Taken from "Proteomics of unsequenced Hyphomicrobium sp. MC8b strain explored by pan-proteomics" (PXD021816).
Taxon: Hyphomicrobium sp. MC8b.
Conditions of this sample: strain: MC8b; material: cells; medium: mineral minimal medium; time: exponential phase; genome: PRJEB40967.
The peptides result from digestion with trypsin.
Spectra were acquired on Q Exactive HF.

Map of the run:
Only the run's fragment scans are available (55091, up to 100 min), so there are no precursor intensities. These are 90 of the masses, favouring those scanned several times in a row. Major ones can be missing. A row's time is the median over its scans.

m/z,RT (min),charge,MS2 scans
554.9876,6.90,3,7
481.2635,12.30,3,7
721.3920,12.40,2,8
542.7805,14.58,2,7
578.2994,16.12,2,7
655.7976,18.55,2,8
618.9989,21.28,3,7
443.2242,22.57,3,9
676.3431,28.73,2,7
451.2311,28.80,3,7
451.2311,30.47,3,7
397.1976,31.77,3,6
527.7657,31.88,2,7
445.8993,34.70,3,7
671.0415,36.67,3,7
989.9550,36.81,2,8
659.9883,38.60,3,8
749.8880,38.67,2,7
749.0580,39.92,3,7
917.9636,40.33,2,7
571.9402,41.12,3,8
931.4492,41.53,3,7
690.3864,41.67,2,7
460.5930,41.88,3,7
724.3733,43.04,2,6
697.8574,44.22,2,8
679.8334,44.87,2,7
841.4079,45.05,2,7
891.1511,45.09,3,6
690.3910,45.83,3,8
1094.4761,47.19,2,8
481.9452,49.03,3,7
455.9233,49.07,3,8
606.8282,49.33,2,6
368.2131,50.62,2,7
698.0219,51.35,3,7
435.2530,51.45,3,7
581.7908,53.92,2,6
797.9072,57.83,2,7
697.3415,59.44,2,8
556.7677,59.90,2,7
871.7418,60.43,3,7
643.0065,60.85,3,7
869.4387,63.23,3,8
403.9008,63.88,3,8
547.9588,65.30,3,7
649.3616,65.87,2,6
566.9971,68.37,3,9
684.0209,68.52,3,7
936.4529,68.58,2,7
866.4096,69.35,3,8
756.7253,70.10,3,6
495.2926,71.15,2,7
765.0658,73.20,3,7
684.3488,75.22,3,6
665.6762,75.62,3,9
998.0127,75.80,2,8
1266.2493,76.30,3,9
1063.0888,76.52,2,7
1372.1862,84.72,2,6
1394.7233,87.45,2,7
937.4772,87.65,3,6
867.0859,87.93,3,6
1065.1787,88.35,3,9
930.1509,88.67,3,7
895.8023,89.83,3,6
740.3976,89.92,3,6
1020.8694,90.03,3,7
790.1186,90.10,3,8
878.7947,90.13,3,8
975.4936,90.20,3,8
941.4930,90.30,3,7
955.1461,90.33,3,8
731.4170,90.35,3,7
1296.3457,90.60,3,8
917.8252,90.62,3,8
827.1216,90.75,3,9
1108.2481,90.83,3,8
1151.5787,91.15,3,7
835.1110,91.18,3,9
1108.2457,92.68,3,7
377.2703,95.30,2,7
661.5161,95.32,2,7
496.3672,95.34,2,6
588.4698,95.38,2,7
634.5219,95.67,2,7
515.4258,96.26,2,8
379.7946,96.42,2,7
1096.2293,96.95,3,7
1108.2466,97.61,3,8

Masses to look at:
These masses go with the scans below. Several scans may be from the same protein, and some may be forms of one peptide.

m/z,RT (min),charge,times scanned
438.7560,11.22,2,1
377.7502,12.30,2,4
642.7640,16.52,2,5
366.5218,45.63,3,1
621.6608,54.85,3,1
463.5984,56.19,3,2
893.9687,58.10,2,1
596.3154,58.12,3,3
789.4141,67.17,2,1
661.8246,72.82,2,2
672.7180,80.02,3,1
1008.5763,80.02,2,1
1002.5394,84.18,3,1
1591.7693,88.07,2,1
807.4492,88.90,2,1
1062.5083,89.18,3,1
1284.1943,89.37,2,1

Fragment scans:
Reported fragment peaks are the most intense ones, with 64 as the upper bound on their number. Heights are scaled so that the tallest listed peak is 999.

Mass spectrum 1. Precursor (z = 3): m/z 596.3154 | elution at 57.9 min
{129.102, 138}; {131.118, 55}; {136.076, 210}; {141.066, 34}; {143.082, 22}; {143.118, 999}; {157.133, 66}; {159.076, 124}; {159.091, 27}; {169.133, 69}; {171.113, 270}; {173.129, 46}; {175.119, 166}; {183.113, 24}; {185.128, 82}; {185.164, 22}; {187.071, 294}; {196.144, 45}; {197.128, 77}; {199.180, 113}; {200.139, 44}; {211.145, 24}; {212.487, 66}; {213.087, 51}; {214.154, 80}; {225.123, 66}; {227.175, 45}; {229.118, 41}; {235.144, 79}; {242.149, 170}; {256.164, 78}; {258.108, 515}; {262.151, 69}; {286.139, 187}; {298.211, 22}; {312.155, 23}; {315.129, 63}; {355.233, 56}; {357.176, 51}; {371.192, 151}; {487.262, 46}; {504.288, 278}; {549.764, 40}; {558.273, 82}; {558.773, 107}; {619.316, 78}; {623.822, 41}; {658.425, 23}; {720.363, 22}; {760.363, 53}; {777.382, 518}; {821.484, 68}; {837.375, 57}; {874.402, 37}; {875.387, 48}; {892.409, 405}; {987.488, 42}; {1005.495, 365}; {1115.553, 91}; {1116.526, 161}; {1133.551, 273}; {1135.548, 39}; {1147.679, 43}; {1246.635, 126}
Possible identities:
* GIDAALLQLDGTDNKSR, probability 99%
Source protein: Enolase (eno, A0A1I7NV47, Hyphomicrobium facile)
Peak assignments: {"int. GT-H2O": 141.07, "int. AA": 143.08, "a2": 143.12, "int. AL-CO": 157.13, "int. GT": 159.08, "b2": 171.11, "y1": 175.12, "int. AL": 185.13, "int. DA": 187.07, "int. LL-CO": 199.18, "int. LQ-CO": 214.15, "int. LL": 227.18, "int. ID": 229.12, "int. LQ": 242.15, "int. AAL": 256.16, "int. DAA": 258.11, "y2": 262.15, "b3": 286.14, "int. ALL": 298.21, "int. LLQ": 355.23, "b4": 357.18, "int. IDAA": 371.19, "y4-NH3": 487.26, "y4": 504.29, "y10-H2O++": 558.27, "y10-H2O++ isotope": 558.77, "y5": 619.32, "y11++": 623.82, "y6": 720.36, "y7-NH3": 760.36, "y7": 777.38, "y8-H2O": 874.40, "y8-NH3": 875.39, "y8": 892.41, "y9-H2O": 987.49, "y9": 1005.50, "y10-NH3": 1116.53, "y10": 1133.55, "y11": 1246.64}

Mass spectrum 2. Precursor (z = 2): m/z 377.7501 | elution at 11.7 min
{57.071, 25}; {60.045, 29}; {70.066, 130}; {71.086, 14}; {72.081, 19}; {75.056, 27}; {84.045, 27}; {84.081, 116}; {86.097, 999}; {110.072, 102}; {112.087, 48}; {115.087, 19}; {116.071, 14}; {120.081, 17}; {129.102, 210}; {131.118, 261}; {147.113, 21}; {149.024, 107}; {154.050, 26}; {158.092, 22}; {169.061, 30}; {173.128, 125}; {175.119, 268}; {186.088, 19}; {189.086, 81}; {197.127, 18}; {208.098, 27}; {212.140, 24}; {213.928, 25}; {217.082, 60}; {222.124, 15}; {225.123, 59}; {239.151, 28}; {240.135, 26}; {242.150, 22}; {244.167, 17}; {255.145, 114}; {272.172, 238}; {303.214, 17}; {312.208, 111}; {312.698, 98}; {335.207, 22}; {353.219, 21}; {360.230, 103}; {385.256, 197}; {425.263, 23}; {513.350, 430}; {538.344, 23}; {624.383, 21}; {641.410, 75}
Possible identities:
* LGALPKR, probability 35%
Peak assignments: {"immonium P": 70.07, "immonium K-NH3": 84.08, "immonium L/I": 86.10, "immonium R-NH3": 112.09, "y1-NH3": 158.09, "y1": 175.12, "b3": 242.15, "y2": 303.21, "y6-NH3++": 312.70, "y4": 513.35, "y6-NH3": 624.38, "y6": 641.41}

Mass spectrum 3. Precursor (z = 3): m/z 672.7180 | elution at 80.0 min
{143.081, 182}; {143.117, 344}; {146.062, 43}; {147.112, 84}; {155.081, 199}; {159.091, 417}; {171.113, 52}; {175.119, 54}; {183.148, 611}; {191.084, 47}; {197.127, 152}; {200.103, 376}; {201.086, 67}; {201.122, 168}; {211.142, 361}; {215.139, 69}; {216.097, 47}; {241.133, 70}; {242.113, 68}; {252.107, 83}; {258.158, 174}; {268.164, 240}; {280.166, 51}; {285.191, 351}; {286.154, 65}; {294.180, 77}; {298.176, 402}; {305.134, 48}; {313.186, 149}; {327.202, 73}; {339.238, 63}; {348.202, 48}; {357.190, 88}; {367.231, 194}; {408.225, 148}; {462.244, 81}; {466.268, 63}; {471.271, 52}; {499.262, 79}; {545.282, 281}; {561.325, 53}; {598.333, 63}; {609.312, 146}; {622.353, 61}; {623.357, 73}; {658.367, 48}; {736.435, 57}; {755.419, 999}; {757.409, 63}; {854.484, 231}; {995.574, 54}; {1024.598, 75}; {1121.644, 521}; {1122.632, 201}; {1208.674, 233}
Possible identities:
* AAGIWVPISPGIVPIHNFK, probability 99%
Source protein: Methylenetetrahydrofolate reductase (SAMN04488557_4057, A0A1I7NWR0, Hyphomicrobium facile)
Peak assignments: {"b2": 143.08, "int. GI-CO": 143.12, "y1": 147.11, "int. PG": 155.08, "immonium W": 159.09, "int. GI": 171.11, "int. PI-CO": 183.15, "int. VP": 197.13, "b3": 200.10, "int. IS": 201.12, "int. PI": 211.14, "int. SPG": 242.11, "int. HN": 252.11, "int. WV-CO": 258.16, "int. PGI": 268.16, "int. PIS-H2O": 280.17, "a4": 285.19, "int. WV": 286.15, "y2": 294.18, "int. PIS": 298.18, "b4": 313.19, "int. PIH": 348.20, "int. GIW": 357.19, "int. PGIV": 367.23, "y3": 408.23, "int. PIHN": 462.24, "a5": 471.27, "b5": 499.26, "y4": 545.28, "y10++": 561.33, "b6": 598.33, "int. PIHNF": 609.31, "y5": 658.37, "y6": 755.42, "y7": 854.48, "y9": 1024.60, "y10": 1121.64, "y11": 1208.67}

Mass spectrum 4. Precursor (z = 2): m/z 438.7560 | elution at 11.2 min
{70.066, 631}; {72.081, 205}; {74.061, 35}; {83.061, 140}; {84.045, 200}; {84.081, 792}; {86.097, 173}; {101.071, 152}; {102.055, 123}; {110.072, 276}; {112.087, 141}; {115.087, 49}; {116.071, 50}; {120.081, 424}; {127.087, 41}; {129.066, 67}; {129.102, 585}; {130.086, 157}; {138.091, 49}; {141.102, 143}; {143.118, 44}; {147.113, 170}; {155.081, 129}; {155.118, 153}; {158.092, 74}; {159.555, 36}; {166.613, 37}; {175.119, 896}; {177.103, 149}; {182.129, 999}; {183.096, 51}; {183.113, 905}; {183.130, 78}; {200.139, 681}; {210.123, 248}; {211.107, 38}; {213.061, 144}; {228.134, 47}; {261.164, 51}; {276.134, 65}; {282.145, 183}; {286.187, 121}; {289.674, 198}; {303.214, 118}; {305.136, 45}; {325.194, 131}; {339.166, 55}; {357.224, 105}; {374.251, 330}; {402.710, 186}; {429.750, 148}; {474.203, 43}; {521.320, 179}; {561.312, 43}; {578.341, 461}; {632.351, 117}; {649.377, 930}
Possible identities:
* QVAGFAKR, probability 99%
Source protein: Methylenetetrahydrofolate reductase (SAMN04488557_4057, A0A1I7NWR0, Hyphomicrobium facile)
Peak assignments: {"immonium V": 72.08, "immonium Q-NH3": 84.05, "immonium K-NH3": 84.08, "a1": 101.07, "immonium R-NH3": 112.09, "immonium F": 120.08, "int. AG": 129.07, "y1-NH3": 158.09, "y1": 175.12, "a2": 200.14, "b2-H2O": 210.12, "b2-NH3": 211.11, "b2": 228.13, "y4++": 261.16, "int. AGF": 276.13, "b3-NH3": 282.15, "y2-NH3": 286.19, "y5++": 289.67, "y2": 303.21, "y6++": 325.19, "b4-NH3": 339.17, "y3-NH3": 357.22, "y3": 374.25, "p-H2O++": 429.75, "y4": 521.32, "y5-NH3": 561.31, "y5": 578.34, "y6-NH3": 632.35, "y6": 649.38}

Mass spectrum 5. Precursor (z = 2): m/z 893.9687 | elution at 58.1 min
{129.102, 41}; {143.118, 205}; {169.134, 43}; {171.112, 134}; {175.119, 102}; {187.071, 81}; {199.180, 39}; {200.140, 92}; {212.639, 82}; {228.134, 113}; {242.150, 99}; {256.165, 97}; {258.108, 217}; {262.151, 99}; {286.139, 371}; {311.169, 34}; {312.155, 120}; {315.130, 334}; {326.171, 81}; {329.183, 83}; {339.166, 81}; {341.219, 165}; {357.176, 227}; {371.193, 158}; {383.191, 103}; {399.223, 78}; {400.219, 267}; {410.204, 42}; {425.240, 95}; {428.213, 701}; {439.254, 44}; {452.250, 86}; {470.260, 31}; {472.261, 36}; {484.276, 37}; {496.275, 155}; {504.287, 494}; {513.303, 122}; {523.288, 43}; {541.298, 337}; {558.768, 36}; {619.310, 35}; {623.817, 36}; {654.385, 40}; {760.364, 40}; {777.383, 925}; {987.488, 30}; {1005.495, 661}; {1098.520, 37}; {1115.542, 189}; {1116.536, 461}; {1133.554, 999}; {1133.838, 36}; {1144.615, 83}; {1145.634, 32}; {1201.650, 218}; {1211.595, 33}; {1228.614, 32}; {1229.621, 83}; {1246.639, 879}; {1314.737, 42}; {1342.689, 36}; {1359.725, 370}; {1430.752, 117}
Same neutral mass as scan 1, at another charge and at about the same time. Shared peaks include that scan's y2, y4, y5, y7, y9, y10, y11 and y11++.
Possible identities:
* GIDAALLQLDGTDNKSR, probability 99%
Source protein: Enolase (eno, A0A1I7NV47, Hyphomicrobium facile)
Peak assignments: {"a2": 143.12, "b2": 171.11, "y1": 175.12, "int. DA": 187.07, "int. LQ": 242.15, "int. AAL": 256.17, "int. DAA": 258.11, "y2": 262.15, "b3": 286.14, "a4": 329.18, "b4-H2O": 339.17, "b4": 357.18, "int. IDAA": 371.19, "a5": 400.22, "b5-H2O": 410.20, "b5": 428.21, "int. LQLD": 470.26, "y4": 504.29, "a6": 513.30, "b6-H2O": 523.29, "b6": 541.30, "y10-NH3++": 558.77, "y5": 619.31, "y11++": 623.82, "b7": 654.39, "y7-NH3": 760.36, "y7": 777.38, "y9-H2O": 987.49, "y9": 1005.50, "y10-H2O": 1115.54, "y10-NH3": 1116.54, "y10": 1133.55, "y11-NH3": 1229.62, "y11": 1246.64, "y12-NH3": 1342.69, "y12": 1359.73, "y13": 1430.75}
Likely also present: NILMIGPTGVGKTEISR/2 at m/z 893.50, with b2 228.13, b3 341.22, b4 472.26, y12 1201.65, y13 1314.74

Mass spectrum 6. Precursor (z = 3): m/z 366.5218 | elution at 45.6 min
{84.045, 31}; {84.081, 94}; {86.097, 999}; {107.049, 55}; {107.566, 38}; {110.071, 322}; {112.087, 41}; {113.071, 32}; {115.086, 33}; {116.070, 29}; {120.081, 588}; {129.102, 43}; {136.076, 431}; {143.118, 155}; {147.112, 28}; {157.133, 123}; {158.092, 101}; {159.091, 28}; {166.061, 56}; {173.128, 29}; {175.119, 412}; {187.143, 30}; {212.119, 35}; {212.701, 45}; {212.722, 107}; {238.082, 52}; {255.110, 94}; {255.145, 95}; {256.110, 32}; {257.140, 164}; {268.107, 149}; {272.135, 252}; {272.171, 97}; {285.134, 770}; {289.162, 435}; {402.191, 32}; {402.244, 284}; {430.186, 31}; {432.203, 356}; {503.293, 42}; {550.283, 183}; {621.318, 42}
Possible identities:
* FHFYTLNR, probability 99%
Source protein: Methylenetetrahydrofolate reductase (SAMN04488557_4057, A0A1I7NWR0, Hyphomicrobium facile)
Peak assignments: {"immonium L/I": 86.10, "immonium H": 110.07, "immonium R-NH3": 112.09, "immonium F": 120.08, "immonium Y": 136.08, "y1-NH3": 158.09, "y1": 175.12, "a2": 257.14, "y2-NH3": 272.14, "b2": 285.13, "y2": 289.16, "y3": 402.24, "b3": 432.20, "y4": 503.29}

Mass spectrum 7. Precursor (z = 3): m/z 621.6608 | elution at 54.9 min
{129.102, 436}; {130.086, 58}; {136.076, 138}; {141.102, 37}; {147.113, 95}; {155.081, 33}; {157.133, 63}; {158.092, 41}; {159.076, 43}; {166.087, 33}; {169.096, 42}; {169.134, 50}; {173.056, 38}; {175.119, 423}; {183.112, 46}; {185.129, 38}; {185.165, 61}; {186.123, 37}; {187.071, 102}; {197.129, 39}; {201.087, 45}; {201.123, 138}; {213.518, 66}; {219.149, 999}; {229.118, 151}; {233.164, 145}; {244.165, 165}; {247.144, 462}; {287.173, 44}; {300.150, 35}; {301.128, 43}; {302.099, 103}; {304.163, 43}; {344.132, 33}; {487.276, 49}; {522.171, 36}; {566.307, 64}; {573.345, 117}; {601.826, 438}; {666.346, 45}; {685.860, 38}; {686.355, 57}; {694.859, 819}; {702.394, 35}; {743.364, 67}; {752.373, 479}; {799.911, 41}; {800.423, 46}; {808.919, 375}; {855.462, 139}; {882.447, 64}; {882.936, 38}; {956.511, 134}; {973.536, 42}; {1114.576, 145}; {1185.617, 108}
Possible identities:
* VFIDGEAGTTGLEIRER, probability 99%
Source protein: N-acetyl-gamma-glutamyl-phosphate reductase (argC, A0A1I7ND46, Hyphomicrobium facile)
Peak assignments: {"y1-NH3": 158.09, "int. GT": 159.08, "int. DG": 173.06, "y1": 175.12, "int. GE": 187.07, "int. EA": 201.09, "int. ID-CO": 201.12, "a2": 219.15, "int. ID": 229.12, "b2": 247.14, "y4++": 287.17, "int. DGE": 302.10, "y2": 304.16, "y8++": 487.28, "y10++": 566.31, "y4": 573.35, "y11++": 601.83, "y12++": 666.35, "y13-H2O++": 685.86, "y13-NH3++": 686.36, "y13++": 694.86, "y5": 702.39, "y14-H2O++": 743.36, "y14++": 752.37, "y15-H2O++": 799.91, "y15++": 808.92, "y7-NH3": 855.46, "y16++": 882.45, "y8-NH3": 956.51, "y8": 973.54, "y10-NH3": 1114.58, "y11-NH3": 1185.62}

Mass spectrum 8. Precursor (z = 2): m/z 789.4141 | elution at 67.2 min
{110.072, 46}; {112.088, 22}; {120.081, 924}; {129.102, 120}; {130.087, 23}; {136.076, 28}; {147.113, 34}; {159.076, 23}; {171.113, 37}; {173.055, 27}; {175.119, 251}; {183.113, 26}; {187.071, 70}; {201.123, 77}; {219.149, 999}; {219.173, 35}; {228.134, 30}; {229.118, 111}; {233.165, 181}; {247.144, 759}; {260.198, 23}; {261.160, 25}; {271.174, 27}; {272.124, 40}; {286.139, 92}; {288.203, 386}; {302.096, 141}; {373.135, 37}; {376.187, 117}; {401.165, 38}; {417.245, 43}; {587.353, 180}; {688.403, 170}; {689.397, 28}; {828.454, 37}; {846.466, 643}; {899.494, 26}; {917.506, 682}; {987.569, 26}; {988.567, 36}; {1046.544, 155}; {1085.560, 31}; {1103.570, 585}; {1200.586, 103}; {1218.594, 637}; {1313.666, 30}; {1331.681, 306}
Compared with scan 7, this peptide measures about 285.15 Da lighter. Recurring here: that scan's b2 and y1. Moved by the same mass: that scan's y4 to 288.20 (y2 here), y5 to 417.25 (y3 here), y8 to 688.40 (y6 here).
Possible identities:
* VFIDGEAGTTGLEIR, probability 99%
Source protein: N-acetyl-gamma-glutamyl-phosphate reductase (argC, A0A1I7ND46, Hyphomicrobium facile)
Peak assignments: {"immonium R-NH3": 112.09, "immonium F": 120.08, "int. GT": 159.08, "int. GL": 171.11, "int. DG": 173.06, "y1": 175.12, "int. GE": 187.07, "int. ID-CO": 201.12, "a2": 219.15, "int. ID": 229.12, "int. FI-CO": 233.17, "b2": 247.14, "int. FI": 261.16, "y2-NH3": 271.17, "int. IDG": 286.14, "y2": 288.20, "int. DGE": 302.10, "int. DGEA": 373.14, "int. FID": 376.19, "y3": 417.25, "y5": 587.35, "y6": 688.40, "y8-H2O": 828.45, "y8": 846.47, "y9-H2O": 899.49, "y9": 917.51, "y10": 1046.54, "y11-H2O": 1085.56, "y11": 1103.57, "y12-H2O": 1200.59, "y12": 1218.59, "y13-H2O": 1313.67, "y13": 1331.68}

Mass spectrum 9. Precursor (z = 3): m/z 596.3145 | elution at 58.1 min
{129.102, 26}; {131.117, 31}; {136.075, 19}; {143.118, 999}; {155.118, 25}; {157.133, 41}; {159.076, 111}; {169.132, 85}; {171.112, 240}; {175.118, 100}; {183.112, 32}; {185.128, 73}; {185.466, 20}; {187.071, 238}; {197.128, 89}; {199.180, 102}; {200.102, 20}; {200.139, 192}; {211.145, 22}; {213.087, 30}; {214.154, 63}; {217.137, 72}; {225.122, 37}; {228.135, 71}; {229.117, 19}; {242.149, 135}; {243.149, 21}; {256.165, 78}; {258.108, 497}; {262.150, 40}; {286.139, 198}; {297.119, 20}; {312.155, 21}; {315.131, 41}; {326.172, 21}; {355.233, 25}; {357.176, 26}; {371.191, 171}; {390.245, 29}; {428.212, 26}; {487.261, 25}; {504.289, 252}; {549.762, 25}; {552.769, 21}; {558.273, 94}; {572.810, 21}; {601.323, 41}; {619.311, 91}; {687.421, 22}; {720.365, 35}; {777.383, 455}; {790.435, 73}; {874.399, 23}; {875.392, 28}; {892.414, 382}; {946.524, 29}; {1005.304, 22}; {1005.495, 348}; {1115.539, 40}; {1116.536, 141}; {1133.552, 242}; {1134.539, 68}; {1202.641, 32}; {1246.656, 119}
Same neutral mass as scan 5, at another charge and at about the same time. Shared peaks include that scan's b5, y1, y2, y4, y5, y7, y9 and y10.
Possible identities:
* GIDAALLQLDGTDNKSR, probability 99%
Source protein: Enolase (eno, A0A1I7NV47, Hyphomicrobium facile)
Peak assignments: {"a2": 143.12, "int. AL-CO": 157.13, "int. GT": 159.08, "b2": 171.11, "y1": 175.12, "int. AL": 185.13, "int. DA": 187.07, "int. LQ-CO": 214.15, "int. ID": 229.12, "int. LQ": 242.15, "int. AAL": 256.17, "int. DAA": 258.11, "y2": 262.15, "b3": 286.14, "int. LLQ": 355.23, "b4": 357.18, "int. IDAA": 371.19, "y3": 390.25, "b5": 428.21, "y4-NH3": 487.26, "y4": 504.29, "y10-H2O++": 558.27, "y5": 619.31, "y6": 720.37, "y7": 777.38, "y8-H2O": 874.40, "y8-NH3": 875.39, "y8": 892.41, "y9": 1005.50, "y10-H2O": 1115.54, "y10-NH3": 1116.54, "y10": 1133.55}

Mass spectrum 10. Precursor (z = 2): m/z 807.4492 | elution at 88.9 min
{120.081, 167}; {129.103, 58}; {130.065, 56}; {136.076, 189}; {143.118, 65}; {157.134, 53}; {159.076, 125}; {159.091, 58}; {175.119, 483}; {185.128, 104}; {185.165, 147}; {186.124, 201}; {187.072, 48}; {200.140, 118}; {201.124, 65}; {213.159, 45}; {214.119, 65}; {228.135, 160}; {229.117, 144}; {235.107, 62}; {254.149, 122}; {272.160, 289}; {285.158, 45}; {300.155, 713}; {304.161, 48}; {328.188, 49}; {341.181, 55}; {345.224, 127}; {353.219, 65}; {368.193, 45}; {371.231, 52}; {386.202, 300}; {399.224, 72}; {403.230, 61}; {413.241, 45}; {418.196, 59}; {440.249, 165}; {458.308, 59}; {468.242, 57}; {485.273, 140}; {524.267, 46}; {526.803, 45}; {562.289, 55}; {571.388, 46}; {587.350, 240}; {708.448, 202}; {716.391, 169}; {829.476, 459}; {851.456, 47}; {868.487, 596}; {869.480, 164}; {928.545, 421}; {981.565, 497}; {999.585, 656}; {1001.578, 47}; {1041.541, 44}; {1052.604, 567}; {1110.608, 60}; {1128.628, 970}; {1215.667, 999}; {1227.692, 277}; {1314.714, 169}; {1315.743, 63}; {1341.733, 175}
Possible identities:
* ADLVYAIC[Carbamidomethyl]HLLGLR, probability 99%
Source protein: Methylenetetrahydrofolate reductase (SAMN04488557_4057, A0A1I7NWR0, Hyphomicrobium facile)
Peak assignments: {"immonium Y": 136.08, "int. AI-CO": 157.13, "a2": 159.08, "y1": 175.12, "int. AI": 185.13, "int. LV-CO": 185.17, "b2": 187.07, "int. DL-CO": 201.12, "int. LV": 213.16, "int. DL": 229.12, "int. YA": 235.11, "a3": 272.16, "b3": 300.16, "int. DLV": 328.19, "y3": 345.22, "a4": 371.23, "b4": 399.22, "y4": 458.31, "int. IC[Carbamidomethyl]HL": 524.27, "y9++": 526.80, "b5": 562.29, "y5": 571.39, "y6": 708.45, "y7-NH3": 851.46, "y7": 868.49, "y8": 981.57, "y9": 1052.60, "y10": 1215.67}
Likely also present: TGLNVEAVLEAIVER/2 at m/z 806.95, with y2 304.16, b4 386.20, y3 403.23, b5 485.27, y5 587.35, y6 716.39, y7 829.48, y8 928.55, y9 999.59, y10 1128.63, y11 1227.69, y12 1341.73

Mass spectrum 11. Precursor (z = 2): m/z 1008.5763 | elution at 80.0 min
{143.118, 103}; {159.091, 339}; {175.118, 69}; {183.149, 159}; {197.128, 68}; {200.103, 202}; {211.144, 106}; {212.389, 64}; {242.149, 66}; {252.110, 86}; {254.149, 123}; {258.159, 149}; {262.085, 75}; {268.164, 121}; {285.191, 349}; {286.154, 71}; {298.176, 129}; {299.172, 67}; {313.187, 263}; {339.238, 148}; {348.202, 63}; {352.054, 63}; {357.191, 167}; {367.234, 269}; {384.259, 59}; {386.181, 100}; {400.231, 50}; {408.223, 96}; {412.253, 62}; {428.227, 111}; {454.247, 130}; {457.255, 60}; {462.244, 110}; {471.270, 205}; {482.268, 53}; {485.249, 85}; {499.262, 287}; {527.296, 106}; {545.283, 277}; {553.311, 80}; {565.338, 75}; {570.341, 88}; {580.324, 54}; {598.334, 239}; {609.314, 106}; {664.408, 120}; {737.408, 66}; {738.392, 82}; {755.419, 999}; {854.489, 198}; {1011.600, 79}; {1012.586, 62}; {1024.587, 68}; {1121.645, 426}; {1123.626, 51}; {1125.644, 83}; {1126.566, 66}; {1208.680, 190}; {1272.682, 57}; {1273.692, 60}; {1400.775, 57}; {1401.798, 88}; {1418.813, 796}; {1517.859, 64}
The same neutral mass as scan 3, at another charge and at about the same time. The peaks in common include scan 3's b6, y3, y4, y6, y7, y9, y10 and y11.
Possible identities:
* AAGIWVPISPGIVPIHNFK, probability 99%
Source protein: Methylenetetrahydrofolate reductase (SAMN04488557_4057, A0A1I7NWR0, Hyphomicrobium facile)
Peak assignments: {"immonium W": 159.09, "int. PI-CO": 183.15, "int. VP": 197.13, "b3": 200.10, "int. PI": 211.14, "int. AGI": 242.15, "int. HN": 252.11, "int. WV-CO": 258.16, "int. PGI": 268.16, "a4": 285.19, "int. WV": 286.15, "int. PIS": 298.18, "b4": 313.19, "int. PIH": 348.20, "int. GIW": 357.19, "int. PGIV": 367.23, "y3": 408.22, "int. AGIW": 428.23, "int. PIHN": 462.24, "a5": 471.27, "b5": 499.26, "y4": 545.28, "int. PISPGI": 565.34, "a6": 570.34, "b6-H2O": 580.32, "b6": 598.33, "int. PIHNF": 609.31, "y6-NH3": 738.39, "y6": 755.42, "y7": 854.49, "y9": 1024.59, "y10": 1121.65, "y11": 1208.68, "y13-NH3": 1401.80, "y13": 1418.81}

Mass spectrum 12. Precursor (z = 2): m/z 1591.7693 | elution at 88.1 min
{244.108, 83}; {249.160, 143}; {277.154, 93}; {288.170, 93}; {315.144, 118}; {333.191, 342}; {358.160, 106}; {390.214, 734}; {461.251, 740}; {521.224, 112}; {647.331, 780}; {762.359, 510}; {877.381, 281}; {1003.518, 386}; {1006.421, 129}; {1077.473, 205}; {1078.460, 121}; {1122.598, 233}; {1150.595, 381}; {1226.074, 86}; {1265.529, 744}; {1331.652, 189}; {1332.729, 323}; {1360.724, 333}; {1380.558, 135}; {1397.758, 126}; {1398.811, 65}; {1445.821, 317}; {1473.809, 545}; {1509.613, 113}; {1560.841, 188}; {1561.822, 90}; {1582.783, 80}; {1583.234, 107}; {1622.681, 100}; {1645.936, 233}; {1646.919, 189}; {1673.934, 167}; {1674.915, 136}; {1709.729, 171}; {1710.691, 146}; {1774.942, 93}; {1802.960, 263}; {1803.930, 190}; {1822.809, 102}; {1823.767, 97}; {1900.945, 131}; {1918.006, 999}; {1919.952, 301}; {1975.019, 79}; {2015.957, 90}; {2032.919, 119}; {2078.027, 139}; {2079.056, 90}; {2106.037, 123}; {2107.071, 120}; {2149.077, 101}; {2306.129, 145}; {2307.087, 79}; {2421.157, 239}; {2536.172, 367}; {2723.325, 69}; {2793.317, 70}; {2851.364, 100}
Possible identities: no reliable match

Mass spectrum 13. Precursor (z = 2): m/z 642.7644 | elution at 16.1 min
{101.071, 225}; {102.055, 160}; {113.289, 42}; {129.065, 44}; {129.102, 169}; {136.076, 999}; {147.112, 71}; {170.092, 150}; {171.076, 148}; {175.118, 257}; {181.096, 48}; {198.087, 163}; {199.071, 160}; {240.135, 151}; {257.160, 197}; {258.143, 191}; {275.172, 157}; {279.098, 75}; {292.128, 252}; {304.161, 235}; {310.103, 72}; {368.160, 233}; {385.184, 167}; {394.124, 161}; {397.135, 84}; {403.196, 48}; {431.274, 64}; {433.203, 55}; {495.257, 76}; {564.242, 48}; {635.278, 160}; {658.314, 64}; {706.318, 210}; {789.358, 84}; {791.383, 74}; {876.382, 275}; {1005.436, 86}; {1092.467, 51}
Possible identities: none found

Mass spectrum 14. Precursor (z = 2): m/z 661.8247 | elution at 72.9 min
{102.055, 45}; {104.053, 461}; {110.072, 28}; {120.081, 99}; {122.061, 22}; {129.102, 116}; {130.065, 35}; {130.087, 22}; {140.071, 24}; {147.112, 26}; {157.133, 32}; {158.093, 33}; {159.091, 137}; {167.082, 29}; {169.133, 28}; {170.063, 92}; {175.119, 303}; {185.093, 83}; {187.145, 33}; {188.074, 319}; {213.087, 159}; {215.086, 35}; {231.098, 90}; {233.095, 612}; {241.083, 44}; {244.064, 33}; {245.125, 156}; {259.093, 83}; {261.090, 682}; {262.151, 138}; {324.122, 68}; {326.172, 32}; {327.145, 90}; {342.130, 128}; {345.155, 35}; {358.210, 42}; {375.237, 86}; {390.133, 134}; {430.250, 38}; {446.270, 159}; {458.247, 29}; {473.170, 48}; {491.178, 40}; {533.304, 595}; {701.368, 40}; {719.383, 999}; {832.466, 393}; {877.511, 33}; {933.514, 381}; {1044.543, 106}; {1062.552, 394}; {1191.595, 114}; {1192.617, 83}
Possible identities:
* MEETLWSSIAR, probability 99%
Source protein: a variant or close relative of Methylenetetrahydrofolate reductase (SAMN04488557_4057, A0A1I7NWR0, Hyphomicrobium facile)
Peak assignments: {"immonium E": 102.06, "immonium M": 104.05, "y1-NH3": 158.09, "immonium W": 159.09, "y1": 175.12, "int. ET-H2O": 213.09, "int. ET": 231.10, "a2": 233.10, "int. EE-H2O": 241.08, "int. EE": 259.09, "b2": 261.09, "b3": 390.13, "y4": 446.27, "b4-H2O": 473.17, "b4": 491.18, "y5": 533.30, "y6-H2O": 701.37, "y6": 719.38, "y7": 832.47, "y8": 933.51, "y9-H2O": 1044.54, "y9": 1062.55, "y10": 1191.60}

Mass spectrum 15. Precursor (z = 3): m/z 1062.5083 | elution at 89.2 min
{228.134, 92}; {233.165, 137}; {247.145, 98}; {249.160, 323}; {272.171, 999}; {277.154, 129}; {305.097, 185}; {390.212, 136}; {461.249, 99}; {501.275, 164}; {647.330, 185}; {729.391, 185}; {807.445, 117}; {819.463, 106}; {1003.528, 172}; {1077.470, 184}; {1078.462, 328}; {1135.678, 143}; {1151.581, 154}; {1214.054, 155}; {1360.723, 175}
Possible identities:
* YLEDLVNRFPIVSIEDGM[Oxidation]AEDDWAGWK with an M+1 precursor, probability 85%
Source protein: Enolase (eno, A0A1I7NV47, Hyphomicrobium facile)
Peak assignments: {"a2": 249.16, "b2": 277.15, "y3": 390.21, "y4": 461.25, "y5": 647.33, "b8": 1003.53, "y9": 1077.47, "b11": 1360.72}

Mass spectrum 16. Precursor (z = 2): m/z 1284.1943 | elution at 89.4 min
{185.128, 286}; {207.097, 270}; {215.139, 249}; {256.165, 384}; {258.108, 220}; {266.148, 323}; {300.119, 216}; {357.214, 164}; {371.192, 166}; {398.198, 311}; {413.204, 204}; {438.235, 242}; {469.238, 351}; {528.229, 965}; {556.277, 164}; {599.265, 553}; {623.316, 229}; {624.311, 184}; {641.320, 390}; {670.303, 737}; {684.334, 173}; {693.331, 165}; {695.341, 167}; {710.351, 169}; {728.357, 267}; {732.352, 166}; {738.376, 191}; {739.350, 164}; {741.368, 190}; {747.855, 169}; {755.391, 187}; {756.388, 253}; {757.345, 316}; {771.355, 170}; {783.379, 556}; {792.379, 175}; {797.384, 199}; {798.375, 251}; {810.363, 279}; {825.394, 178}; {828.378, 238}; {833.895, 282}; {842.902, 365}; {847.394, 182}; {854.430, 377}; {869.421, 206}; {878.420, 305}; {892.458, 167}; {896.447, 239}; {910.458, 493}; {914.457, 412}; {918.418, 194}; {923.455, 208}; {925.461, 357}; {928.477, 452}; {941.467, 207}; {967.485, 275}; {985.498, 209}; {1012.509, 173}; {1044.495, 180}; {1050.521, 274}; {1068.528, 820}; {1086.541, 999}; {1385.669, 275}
Possible identities: unknown

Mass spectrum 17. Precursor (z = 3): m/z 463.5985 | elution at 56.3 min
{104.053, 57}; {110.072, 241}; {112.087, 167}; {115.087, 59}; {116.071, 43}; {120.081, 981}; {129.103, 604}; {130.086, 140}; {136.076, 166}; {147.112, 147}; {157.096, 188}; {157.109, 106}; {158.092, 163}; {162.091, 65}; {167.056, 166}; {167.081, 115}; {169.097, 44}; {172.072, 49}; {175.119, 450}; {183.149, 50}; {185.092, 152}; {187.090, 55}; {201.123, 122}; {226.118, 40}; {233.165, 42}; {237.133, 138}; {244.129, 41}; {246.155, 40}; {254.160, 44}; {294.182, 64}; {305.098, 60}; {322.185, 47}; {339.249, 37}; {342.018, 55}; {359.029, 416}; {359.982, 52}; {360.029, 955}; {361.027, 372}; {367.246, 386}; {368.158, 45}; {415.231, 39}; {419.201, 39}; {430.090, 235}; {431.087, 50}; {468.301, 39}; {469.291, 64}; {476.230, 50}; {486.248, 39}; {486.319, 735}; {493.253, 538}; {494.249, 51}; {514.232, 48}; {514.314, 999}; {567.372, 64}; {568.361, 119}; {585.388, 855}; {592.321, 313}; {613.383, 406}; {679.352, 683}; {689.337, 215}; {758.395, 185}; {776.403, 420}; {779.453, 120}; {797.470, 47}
Possible identities:
* RPIFVPSVGNFR, probability 99%
Source protein: N-acetyl-gamma-glutamyl-phosphate reductase (argC, A0A1I7ND46, Hyphomicrobium facile)
Peak assignments: {"immonium R-NH3": 112.09, "immonium F": 120.08, "int. VG-CO": 129.10, "int. VG": 157.10, "y1-H2O": 157.11, "y1-NH3": 158.09, "int. PS-H2O": 167.08, "int. GN": 172.07, "y1": 175.12, "int. PS": 185.09, "int. SVG-H2O": 226.12, "b2-NH3": 237.13, "int. SVG": 244.13, "b2": 254.16, "y2": 322.19, "a3": 339.25, "b3": 367.25, "y3-NH3": 419.20, "y4-NH3": 476.23, "a4": 486.32, "y4": 493.25, "b4": 514.31, "a5": 585.39, "y5": 592.32, "b5": 613.38, "y6": 679.35, "y7-H2O": 758.40, "y7": 776.40, "b7-H2O": 779.45, "b7": 797.47}

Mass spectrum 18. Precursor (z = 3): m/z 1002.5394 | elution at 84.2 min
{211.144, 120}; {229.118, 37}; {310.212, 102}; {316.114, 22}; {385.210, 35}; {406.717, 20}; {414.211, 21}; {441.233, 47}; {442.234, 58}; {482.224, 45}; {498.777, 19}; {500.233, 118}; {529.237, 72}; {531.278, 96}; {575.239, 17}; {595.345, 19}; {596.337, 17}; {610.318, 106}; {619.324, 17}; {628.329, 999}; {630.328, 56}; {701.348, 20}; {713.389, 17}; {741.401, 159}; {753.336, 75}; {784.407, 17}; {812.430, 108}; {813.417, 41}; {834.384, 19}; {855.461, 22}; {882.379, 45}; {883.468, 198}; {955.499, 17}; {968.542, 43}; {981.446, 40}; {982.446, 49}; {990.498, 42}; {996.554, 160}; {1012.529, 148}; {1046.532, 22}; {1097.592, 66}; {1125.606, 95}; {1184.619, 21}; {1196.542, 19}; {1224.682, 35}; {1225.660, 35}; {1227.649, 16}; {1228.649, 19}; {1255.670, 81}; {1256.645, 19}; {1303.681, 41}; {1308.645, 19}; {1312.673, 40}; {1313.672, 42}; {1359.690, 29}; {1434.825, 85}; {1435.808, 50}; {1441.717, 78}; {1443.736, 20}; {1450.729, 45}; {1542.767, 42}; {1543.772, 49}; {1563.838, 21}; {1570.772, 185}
Possible identities: none found

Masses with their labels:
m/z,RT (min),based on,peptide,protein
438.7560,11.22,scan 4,QVAGFAKR,Methylenetetrahydrofolate reductase (A0A1I7NWR0)
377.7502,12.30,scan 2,LGALPKR (only a guess),-
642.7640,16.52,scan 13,unlabelled,-
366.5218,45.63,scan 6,FHFYTLNR,Methylenetetrahydrofolate reductase (A0A1I7NWR0)
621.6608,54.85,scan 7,VFIDGEAGTTGLEIRER,argC
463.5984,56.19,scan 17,RPIFVPSVGNFR,argC
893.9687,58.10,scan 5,GIDAALLQLDGTDNKSR,eno
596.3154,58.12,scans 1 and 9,GIDAALLQLDGTDNKSR,eno
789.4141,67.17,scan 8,VFIDGEAGTTGLEIR,argC
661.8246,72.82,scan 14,MEETLWSSIAR,a variant or close relative of Methylenetetrahydrofolate reductase (A0A1I7NWR0)
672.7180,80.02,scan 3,AAGIWVPISPGIVPIHNFK,Methylenetetrahydrofolate reductase (A0A1I7NWR0)
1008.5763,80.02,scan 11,AAGIWVPISPGIVPIHNFK,Methylenetetrahydrofolate reductase (A0A1I7NWR0)
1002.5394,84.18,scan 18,unlabelled,-
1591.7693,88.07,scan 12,unlabelled,-
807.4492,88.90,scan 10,ADLVYAIC[Carbamidomethyl]HLLGLR,Methylenetetrahydrofolate reductase (A0A1I7NWR0)
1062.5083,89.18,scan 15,YLEDLVNRFPIVSIEDGM[Oxidation]AEDDWAGWK with an M+1 precursor,eno
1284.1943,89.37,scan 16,unlabelled,-

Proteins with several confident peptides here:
- Scans 1, 5, 9 and 15: 2 peptides of Enolase (eno, A0A1I7NV47, Hyphomicrobium facile). These scans cover residues 89-105 and 271-297 of its 425 residues.
- Scans 3, 4, 6, 10, 11 and 14: 5 peptides of Methylenetetrahydrofolate reductase (SAMN04488557_4057, A0A1I7NWR0, Hyphomicrobium facile) or of its close relatives.
- Scans 7, 8 and 17: 3 peptides of N-acetyl-gamma-glutamyl-phosphate reductase (argC, A0A1I7ND46, Hyphomicrobium facile). These scans cover residues 14-30 and 203-214 of its 316 residues.